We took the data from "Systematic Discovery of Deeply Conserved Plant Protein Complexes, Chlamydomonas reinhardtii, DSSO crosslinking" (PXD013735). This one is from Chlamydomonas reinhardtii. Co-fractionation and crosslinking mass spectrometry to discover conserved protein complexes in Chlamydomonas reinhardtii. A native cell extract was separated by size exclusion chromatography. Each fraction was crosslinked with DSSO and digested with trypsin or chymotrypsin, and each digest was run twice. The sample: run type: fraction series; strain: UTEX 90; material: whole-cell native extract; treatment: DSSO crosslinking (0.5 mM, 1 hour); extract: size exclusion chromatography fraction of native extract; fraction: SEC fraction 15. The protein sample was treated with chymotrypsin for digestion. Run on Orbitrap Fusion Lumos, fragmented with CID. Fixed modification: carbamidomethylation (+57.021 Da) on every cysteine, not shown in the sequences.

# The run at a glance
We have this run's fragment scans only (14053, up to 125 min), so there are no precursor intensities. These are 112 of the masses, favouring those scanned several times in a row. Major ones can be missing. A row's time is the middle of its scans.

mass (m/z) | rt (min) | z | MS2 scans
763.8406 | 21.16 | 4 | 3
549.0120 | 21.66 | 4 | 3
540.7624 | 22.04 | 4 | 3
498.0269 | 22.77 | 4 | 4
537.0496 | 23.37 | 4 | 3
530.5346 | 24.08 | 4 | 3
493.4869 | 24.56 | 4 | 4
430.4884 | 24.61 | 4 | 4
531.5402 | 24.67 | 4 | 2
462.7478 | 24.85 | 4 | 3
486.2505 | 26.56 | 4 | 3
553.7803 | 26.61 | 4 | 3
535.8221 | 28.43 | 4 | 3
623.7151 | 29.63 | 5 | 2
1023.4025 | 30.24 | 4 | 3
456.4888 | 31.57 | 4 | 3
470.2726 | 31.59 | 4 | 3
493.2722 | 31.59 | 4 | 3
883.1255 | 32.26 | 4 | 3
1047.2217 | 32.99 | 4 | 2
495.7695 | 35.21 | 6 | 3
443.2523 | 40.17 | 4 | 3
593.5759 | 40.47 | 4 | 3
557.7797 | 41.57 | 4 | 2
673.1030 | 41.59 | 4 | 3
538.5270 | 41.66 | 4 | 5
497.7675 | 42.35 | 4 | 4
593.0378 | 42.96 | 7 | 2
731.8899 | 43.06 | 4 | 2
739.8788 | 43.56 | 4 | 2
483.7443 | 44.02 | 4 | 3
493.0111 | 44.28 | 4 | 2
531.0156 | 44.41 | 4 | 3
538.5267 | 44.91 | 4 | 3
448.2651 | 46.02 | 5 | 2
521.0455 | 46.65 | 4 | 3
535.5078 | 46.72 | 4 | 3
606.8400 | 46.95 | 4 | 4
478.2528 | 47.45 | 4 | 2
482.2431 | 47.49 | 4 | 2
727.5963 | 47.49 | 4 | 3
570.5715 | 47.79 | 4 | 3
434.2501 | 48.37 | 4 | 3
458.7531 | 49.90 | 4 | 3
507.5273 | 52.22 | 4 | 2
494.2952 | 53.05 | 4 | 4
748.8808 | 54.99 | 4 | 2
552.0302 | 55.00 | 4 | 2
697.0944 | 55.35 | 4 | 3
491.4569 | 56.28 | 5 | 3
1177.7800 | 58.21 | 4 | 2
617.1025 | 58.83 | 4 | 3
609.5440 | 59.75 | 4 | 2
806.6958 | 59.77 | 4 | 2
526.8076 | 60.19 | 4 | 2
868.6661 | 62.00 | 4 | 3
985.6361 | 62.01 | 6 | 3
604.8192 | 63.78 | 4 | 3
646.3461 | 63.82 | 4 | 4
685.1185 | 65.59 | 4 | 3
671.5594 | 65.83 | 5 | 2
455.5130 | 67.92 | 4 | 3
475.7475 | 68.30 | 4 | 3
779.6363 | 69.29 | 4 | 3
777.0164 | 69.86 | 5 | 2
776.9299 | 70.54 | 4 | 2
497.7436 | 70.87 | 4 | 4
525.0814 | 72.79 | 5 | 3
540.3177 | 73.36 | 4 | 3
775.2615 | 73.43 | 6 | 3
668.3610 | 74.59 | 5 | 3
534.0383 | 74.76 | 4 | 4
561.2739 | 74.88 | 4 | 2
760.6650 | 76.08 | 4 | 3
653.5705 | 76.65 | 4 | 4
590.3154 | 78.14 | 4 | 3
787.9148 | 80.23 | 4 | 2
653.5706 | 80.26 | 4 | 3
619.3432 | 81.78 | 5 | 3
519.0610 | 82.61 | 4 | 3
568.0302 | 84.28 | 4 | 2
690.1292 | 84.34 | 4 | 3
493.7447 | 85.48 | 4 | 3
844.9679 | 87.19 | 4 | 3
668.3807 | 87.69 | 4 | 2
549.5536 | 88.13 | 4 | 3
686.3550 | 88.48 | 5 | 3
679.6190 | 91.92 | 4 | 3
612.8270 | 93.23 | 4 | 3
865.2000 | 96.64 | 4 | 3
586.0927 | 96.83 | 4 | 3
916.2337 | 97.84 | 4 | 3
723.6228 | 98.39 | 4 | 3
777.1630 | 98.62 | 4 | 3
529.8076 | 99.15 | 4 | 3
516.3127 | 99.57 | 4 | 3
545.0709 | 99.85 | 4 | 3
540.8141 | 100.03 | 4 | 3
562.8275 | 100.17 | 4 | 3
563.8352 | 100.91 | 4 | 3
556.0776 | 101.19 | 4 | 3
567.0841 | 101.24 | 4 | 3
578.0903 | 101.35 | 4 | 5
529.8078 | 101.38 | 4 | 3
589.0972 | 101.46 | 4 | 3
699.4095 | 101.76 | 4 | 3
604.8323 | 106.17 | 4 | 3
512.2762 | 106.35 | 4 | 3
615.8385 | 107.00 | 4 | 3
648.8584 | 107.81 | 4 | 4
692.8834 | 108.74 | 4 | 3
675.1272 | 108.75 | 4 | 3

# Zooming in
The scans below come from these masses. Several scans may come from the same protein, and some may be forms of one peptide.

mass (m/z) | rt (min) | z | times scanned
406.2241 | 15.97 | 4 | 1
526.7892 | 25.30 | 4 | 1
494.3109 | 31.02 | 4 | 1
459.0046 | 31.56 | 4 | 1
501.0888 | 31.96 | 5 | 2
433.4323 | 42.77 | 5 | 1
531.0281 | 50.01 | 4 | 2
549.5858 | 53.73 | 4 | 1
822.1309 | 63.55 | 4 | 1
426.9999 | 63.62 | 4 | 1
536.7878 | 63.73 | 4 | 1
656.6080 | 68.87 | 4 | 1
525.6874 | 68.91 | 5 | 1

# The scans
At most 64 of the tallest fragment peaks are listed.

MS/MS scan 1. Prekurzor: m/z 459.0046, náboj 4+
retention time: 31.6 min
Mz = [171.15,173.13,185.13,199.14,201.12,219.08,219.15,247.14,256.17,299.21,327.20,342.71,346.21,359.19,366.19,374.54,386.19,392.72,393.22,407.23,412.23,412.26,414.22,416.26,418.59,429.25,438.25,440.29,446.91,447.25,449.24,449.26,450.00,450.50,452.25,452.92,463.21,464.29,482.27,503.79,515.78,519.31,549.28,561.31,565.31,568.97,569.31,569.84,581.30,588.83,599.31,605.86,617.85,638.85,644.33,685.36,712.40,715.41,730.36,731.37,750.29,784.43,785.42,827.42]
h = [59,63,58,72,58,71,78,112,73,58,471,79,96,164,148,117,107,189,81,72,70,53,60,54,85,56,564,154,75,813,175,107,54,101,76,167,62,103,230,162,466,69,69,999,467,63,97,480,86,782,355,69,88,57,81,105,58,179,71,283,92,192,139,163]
Potential peptides:
1. KGALDGGLDIPHNEKRL - 0.90
From: Large ribosomal subunit protein uL18 C-terminal eukaryotes domain-containing protein (CHLRE_14g621450v5, A8HP55)
Assigned peaks: y9^3 (374.54); b9^2 (414.22); y7^2 (447.25); y8^2 (503.79); y9^2 (561.31); y16^3 (568.97); y16^3 13C (569.31); b7-H2O (581.30); b7 (599.31); y10^2 (617.85); b8 (712.40); b9 (827.42)

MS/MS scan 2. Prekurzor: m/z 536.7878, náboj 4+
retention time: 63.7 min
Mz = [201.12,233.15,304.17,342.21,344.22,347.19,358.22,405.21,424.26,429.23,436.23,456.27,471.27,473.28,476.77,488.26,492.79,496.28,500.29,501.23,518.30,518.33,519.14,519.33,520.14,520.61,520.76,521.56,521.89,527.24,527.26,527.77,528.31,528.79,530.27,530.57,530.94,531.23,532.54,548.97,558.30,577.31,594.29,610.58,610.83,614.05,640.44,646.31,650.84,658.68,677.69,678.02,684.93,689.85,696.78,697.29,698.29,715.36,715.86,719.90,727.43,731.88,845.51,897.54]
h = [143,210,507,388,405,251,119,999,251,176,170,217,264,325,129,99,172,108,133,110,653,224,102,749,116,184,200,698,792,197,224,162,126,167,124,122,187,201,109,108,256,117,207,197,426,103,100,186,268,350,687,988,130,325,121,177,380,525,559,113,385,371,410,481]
Potential peptides:
1. IGQRFIEIFPAQKRDYY - 0.90
From: RRM domain-containing protein (CHLRE_17g741850v5, A8JE98)
Assigned peaks: b6^2 (358.22); y8^2 (520.76); precursor-NH3^4 (532.54); y9^2 (594.29); y10^2 (650.84); y15^3 (658.68); y16^3 (677.69); y16^3 13C (678.02); y11^2 (715.36); y11^2 13C (715.86)

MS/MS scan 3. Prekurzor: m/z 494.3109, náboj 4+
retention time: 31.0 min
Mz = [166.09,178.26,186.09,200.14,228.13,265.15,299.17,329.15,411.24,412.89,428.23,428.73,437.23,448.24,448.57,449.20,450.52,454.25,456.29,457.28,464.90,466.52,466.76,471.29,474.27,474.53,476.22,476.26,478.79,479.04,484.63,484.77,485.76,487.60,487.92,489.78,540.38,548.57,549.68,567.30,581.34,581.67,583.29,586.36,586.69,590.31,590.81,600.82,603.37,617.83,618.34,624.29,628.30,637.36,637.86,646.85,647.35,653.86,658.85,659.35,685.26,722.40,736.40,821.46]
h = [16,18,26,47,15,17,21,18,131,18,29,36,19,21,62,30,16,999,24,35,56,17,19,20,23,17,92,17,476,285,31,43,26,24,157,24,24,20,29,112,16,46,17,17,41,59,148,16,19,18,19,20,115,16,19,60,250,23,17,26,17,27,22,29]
Potential peptides:
1. AKQPAQKLAVGIKAVPNKL - 0.60
From: Uncharacterized protein (CHLRE_06g272850v5, A8HVP7), if the peptide is right
Assigned peaks: b2 (200.14); y4 (471.29); y16^3 (549.68); b12^2 (603.37)

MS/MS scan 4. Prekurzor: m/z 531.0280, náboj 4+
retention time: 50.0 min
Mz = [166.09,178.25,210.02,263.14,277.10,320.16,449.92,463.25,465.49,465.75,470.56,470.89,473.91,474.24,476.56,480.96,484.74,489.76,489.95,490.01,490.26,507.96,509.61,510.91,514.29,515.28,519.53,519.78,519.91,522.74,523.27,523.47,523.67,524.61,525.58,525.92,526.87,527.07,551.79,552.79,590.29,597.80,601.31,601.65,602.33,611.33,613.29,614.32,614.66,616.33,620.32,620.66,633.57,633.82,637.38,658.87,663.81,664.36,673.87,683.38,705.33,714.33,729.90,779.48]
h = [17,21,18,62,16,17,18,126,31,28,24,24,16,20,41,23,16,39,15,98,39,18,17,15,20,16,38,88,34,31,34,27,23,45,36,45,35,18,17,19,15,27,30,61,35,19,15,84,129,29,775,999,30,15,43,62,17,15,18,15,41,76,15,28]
Potential peptides:
1. SRELGTGCLKPKFGGAAAGPF - 0.90
From: Pherophorin domain-containing protein (CHLRE_06g308050v5, A0A2K3DRG8)
Assigned peaks: y1 (166.09); y2 (263.14); y3 (320.16); b10^2 (551.79); y7 (590.29); b18^3 (601.31); b19^3 (620.32); b19^3 13C (620.66); b12^2 (664.36)

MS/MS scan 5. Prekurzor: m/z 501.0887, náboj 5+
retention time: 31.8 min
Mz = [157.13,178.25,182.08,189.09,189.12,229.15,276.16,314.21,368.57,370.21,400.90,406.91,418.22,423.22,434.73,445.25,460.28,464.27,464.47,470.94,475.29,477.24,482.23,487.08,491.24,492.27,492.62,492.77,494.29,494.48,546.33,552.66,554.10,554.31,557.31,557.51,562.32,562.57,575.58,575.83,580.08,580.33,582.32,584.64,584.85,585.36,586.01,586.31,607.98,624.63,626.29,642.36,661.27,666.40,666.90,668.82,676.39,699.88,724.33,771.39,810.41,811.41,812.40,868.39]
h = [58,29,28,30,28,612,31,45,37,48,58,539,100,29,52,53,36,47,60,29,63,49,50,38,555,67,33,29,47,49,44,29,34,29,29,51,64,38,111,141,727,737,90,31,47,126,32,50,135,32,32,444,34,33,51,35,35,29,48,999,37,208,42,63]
Potential peptides:
1. AIAIKKVSELDDDKTKTVASVAKA - 0.90
From: Uncharacterized protein (CHLRE_06g272850v5, A8HVP7)
Assigned peaks: a2 (157.13); y11^3 (368.57); y12^3 (406.91); y13^3 (445.25); y22^5 (464.27); y22^5 13C (464.47); y5 (475.29); y6 (546.33); b11^2 (584.85); b16^3 (586.01); b12^2 (642.36); b19^3 (676.39); b13^2 (699.88)

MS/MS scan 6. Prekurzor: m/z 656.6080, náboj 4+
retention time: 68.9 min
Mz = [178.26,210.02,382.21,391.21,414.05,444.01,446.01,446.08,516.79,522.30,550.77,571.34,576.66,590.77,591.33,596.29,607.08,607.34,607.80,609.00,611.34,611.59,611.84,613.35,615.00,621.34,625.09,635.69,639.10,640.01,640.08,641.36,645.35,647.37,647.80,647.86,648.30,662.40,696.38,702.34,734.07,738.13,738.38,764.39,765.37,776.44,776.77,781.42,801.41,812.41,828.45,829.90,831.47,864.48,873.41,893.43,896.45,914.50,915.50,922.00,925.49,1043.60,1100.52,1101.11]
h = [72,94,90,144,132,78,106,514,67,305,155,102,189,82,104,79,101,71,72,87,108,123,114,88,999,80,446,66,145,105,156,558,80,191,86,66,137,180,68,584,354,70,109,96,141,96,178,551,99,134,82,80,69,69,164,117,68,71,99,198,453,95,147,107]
Potential peptides:
1. RTLSEDVKNKLKESVDPFIKNY - 0.90
From: Uncharacterized protein (CHLRE_02g095146v5, A8JEG6)
Assigned peaks: y6^2 (391.21); b15^3 (576.66); b16^3 (615.00); y16^3 (641.36); b18^3 (696.38); b6 (702.34); b19^3 (734.07); y6-NH3 (764.39); b20^3 (776.77); y6 (781.42); b7 (801.41); b15^2 (864.48); y7 (896.45); b16^2 (922.00)

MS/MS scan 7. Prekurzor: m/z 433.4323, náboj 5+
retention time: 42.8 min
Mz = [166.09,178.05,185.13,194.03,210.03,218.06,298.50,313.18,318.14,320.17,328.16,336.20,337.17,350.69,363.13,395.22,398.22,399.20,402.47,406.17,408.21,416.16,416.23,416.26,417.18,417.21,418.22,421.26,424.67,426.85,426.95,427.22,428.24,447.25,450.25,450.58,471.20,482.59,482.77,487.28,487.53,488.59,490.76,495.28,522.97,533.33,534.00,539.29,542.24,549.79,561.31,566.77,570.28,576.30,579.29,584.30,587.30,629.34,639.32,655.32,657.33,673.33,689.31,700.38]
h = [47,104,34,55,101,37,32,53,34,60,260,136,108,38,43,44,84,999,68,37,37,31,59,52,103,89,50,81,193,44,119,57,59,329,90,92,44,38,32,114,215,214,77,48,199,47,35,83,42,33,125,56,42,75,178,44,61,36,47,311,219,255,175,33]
Against scan 1, this peptide measures about 330.14 Da heavier. Shared peaks include scan 1's y7^2 and y9^2. Moved by the same mass, divided by the ion's charge: that scan's b9^2 to 579.29 (b12^2 here).
Potential peptides:
1. GCLKGALDGGLDIPHNEKRL - 0.90
From: Large ribosomal subunit protein uL18 C-terminal eukaryotes domain-containing protein (CHLRE_14g621450v5, A8HP55)
Assigned peaks: b2 (218.06); y7^3 (298.50); y8^3 (336.20); b7^2 (350.69); b8-H2O^2 (399.20); b8^2 (408.21); y7^2 (447.25); y12^3 (450.25); y12^3 13C (450.58); y13^3 (488.59); y8-NH3^2 (495.28); y9^2 (561.31); b12^2 (579.29); b6 (587.30); b7 (700.38)

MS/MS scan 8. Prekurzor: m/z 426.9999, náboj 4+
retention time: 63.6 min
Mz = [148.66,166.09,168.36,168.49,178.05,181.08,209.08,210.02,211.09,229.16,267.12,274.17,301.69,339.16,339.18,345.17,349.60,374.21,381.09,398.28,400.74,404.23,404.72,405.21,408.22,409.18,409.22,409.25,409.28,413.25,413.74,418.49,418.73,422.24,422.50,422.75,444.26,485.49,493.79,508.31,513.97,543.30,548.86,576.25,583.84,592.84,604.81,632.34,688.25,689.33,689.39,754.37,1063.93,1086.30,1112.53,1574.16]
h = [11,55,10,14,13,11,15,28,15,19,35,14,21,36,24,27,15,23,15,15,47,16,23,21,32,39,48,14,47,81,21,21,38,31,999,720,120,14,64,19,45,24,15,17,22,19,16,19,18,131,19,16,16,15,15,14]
Potential peptides:
1. GLRFKGLDVPTVQKF - 0.90
From: Uncharacterized protein (CHLRE_06g272850v5, A8HVP7)
Assigned peaks: y1 (166.09); b5^2 (301.69); y7-H2O^2 (400.74); y3-H2O (404.23); y3-NH3 (405.21); y3 (422.24); precursor-H2O^4 (422.50); precursor-NH3^4 (422.75); b8^2 (444.26); b9^2 (493.79); b14^3 (513.97); y10-H2O^2 (543.30); b11-H2O^2 (583.84); b11^2 (592.84)

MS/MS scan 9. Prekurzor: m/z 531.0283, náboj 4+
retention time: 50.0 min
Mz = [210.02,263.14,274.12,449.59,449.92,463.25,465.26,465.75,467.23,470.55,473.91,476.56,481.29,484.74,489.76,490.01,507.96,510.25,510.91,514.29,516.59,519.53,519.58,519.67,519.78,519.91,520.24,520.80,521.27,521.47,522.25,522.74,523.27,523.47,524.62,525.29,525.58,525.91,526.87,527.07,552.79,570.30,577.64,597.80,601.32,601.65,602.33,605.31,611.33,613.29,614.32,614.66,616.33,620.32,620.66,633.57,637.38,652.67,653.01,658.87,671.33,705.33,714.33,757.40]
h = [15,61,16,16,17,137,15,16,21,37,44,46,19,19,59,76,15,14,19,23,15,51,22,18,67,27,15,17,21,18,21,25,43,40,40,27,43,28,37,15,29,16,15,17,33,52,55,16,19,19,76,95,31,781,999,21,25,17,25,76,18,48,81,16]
Potential peptides:
1. SRELGTGCLKPKFGGAAAGPF - 0.40
2. TRAAESDLRHGVAQQRAAPS - 0.10
From: Pherophorin domain-containing protein (CHLRE_06g308050v5, A0A2K3DRG8), if the peptide is right
Assigned peaks under the best match: y2 (263.14); b17^3 (577.64); b18^3 (601.32); b18^3 13C (601.65); b19^3 (620.32); b19^3 13C (620.66); b20^3 (652.67); b20^3 13C (653.01); b14-H2O^2 (757.40)

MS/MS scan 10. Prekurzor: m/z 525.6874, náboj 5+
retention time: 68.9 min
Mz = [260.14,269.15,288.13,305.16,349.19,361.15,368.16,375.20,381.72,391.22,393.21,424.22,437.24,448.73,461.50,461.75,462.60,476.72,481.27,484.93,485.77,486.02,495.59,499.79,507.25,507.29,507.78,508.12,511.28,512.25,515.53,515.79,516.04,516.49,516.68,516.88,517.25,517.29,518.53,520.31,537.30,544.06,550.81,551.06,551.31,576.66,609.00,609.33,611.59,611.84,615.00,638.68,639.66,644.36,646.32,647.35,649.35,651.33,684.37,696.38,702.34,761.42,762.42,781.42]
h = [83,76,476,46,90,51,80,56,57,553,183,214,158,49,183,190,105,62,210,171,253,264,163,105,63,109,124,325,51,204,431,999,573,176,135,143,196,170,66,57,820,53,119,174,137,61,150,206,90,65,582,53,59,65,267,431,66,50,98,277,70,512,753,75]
Potential peptides:
1. RTLSEDVKNKLKESVDPFIKNY selected as M+1 - 0.85
From: Uncharacterized protein (CHLRE_02g095146v5, A8JEG6)
Assigned peaks: y4^2 (269.15); y6^2 (391.22); y3 (424.22); y7^2 (448.73); y12^3 (484.93); y4 (537.30); b15^3 (576.66); b16^3 (615.00); b17^3 (647.35); y5 (684.37); b18^3 (696.38); b6 (702.34); y6 (781.42)

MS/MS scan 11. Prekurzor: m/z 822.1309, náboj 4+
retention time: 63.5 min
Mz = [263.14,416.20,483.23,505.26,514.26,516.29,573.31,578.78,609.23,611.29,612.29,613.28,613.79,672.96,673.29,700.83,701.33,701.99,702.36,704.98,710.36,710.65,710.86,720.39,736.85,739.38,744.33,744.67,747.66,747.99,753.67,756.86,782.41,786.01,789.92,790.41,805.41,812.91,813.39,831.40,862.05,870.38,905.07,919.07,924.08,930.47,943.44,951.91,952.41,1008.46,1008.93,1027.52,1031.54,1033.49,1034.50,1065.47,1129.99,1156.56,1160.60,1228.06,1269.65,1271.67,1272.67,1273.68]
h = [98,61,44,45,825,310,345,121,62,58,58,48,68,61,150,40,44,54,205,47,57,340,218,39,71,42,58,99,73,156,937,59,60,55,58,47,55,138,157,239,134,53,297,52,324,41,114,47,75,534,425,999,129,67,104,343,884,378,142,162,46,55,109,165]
Potential peptides:
1. GLDKHYPGQTEPDGEDYNIEPVEEGPRPF - 0.90
From: Large ribosomal subunit protein uL18 C-terminal eukaryotes domain-containing protein (CHLRE_14g621450v5, A8HP55)
Assigned peaks: y2 (263.14); y7^2 (416.20); y9-H2O^2 (505.26); y9^2 (514.26); y4 (516.29); y5 (573.31); y10^2 (578.78); b11^2 (613.79); b18^3 (672.96); y6 (702.36); b19^3 (710.65); b20^3 (753.67); b21^3 (786.01); y7-H2O (813.39); y7 (831.40); b23^3 (862.05); b16^2 (870.38); b24^3 (905.07); b25^3 (924.08); y8 (930.47); b17^2 (951.91); b17^2 13C (952.41); b27^3 (1008.46); b18^2 (1008.93); y9 (1027.52); b19^2 (1065.47); b20^2 (1129.99); y10 (1156.56); b22^2 (1228.06); y11 (1269.65)

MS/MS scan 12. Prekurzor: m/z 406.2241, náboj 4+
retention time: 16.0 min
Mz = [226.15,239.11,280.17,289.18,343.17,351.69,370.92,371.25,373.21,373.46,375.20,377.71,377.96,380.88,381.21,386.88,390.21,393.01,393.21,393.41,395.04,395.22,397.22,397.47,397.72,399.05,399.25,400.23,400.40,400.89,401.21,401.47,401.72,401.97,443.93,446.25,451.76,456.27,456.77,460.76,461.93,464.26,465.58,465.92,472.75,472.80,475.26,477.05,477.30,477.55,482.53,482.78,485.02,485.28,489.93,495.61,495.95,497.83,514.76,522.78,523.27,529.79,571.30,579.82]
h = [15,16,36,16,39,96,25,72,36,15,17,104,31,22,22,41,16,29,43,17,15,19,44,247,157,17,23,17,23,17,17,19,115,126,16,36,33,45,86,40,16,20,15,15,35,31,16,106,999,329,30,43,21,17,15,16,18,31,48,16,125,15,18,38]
Potential peptides:
1. HTPKLTLEQRREN - 0.99
From: Large ribosomal subunit protein uL18 C-terminal eukaryotes domain-containing protein (CHLRE_14g621450v5, A8HP55)
Assigned peaks: b2 (239.11); b5-H2O^2 (280.17); b5^2 (289.18); y5-NH3^2 (343.17); y5^2 (351.69); y9^3 (386.88); precursor-H2O^4 (401.72); precursor-NH3^4 (401.97); b4-H2O (446.25); b8-H2O^2 (451.76); b8^2 (460.76); y11^3 (461.93); b4 (464.26); y7^2 (472.75); y12^3 (495.61); y12^3 13C (495.95); y8-NH3^2 (514.76); y8^2 (523.27); y9-NH3^2 (571.30); y9^2 (579.82)

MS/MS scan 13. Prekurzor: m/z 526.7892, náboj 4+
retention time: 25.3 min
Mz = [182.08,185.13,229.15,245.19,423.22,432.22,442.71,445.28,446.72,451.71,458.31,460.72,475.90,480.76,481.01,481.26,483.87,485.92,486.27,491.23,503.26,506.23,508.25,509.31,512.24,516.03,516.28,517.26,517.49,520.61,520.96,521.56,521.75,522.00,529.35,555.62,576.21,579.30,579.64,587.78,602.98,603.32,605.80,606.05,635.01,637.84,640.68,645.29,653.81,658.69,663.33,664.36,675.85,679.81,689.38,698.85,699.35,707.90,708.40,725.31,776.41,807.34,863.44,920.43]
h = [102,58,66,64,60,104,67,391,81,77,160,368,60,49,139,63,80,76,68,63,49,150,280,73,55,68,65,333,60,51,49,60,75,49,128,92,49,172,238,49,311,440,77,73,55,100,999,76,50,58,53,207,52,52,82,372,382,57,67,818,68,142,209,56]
Potential peptides:
1. LALAAATRGAADRPTNREHL - 0.90
From: Uncharacterized protein (CHLRE_09g417200v5, A8J538)
Assigned peaks: b2 (185.13); y18^4 (480.76); y8-NH3^2 (503.26); y15^3 (555.62); y16^3 (579.30); y16^3 13C (579.64); y17^3 (602.98); y17^3 13C (603.32); y18^3 (640.68); y19^3 (664.36)

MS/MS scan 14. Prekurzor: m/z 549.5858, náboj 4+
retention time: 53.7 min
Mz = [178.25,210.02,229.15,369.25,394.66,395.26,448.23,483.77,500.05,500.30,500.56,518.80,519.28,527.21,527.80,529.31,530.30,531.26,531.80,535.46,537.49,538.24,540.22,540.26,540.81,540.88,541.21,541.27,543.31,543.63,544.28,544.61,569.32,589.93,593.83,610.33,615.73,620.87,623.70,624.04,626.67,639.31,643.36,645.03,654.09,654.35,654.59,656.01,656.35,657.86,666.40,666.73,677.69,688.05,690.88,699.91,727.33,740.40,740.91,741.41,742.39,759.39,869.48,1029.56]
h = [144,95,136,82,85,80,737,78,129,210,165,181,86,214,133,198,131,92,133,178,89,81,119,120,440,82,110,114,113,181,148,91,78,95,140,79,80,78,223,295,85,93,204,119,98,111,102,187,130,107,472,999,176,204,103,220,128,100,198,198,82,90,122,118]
Potential peptides:
1. VVKAIGTKLVEGRVDSVRGVL - 0.90
From: Uncharacterized protein (CHLRE_09g417200v5, A8J538)
Assigned peaks: y19^4 (500.05); y19^4 13C (500.30); y19^4 13C2 (500.56); y10^2 (529.31); y11^2 (593.83); y18^3 (623.70); y18^3 13C (624.04); y12^2 (643.36); y19^3 (666.40); y19^3 13C (666.73); y13^2 (699.91)

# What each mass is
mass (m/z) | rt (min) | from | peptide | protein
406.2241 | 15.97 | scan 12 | HTPKLTLEQRREN | Large ribosomal subunit protein uL18 C-terminal eukaryotes domain-containing protein (A8HP55)
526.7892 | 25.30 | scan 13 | LALAAATRGAADRPTNREHL | Uncharacterized protein (A8J538)
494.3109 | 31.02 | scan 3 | AKQPAQKLAVGIKAVPNKL (uncertain) | Uncharacterized protein (A8HVP7), if the peptide is right
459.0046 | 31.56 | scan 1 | KGALDGGLDIPHNEKRL | Large ribosomal subunit protein uL18 C-terminal eukaryotes domain-containing protein (A8HP55)
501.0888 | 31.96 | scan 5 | AIAIKKVSELDDDKTKTVASVAKA | Uncharacterized protein (A8HVP7)
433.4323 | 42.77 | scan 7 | GCLKGALDGGLDIPHNEKRL | Large ribosomal subunit protein uL18 C-terminal eukaryotes domain-containing protein (A8HP55)
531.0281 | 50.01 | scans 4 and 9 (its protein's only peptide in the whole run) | SRELGTGCLKPKFGGAAAGPF | Pherophorin domain-containing protein (A0A2K3DRG8) (rests on one peptide)
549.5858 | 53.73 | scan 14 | VVKAIGTKLVEGRVDSVRGVL | Uncharacterized protein (A8J538)
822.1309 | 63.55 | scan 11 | GLDKHYPGQTEPDGEDYNIEPVEEGPRPF | Large ribosomal subunit protein uL18 C-terminal eukaryotes domain-containing protein (A8HP55)
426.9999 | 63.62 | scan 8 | GLRFKGLDVPTVQKF | Uncharacterized protein (A8HVP7)
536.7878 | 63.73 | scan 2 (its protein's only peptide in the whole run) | IGQRFIEIFPAQKRDYY | RRM domain-containing protein (A8JE98) (rests on one peptide)
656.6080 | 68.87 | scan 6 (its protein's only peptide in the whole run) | RTLSEDVKNKLKESVDPFIKNY | Uncharacterized protein (A8JEG6) (rests on one peptide)
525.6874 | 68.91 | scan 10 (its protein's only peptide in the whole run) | RTLSEDVKNKLKESVDPFIKNY selected as M+1 | Uncharacterized protein (A8JEG6) (rests on one peptide)

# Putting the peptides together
- Scans 1, 7, 11 and 12: 4 peptides of Large ribosomal subunit protein uL18 C-terminal eukaryotes domain-containing protein (CHLRE_14g621450v5, A8HP55). These scans cover residues 114-142, 161-180 and 268-280 of its 293 residues.
- Scans 5 and 8: 2 peptides of Uncharacterized protein (CHLRE_06g272850v5, A8HVP7). These scans cover residues 60-74 and 212-235 of its 235 residues. Scan 3 may belong here too.
- Scans 13 and 14: 2 peptides of Uncharacterized protein (CHLRE_09g417200v5, A8J538). These scans cover residues 185-204 and 343-363 of its 420 residues.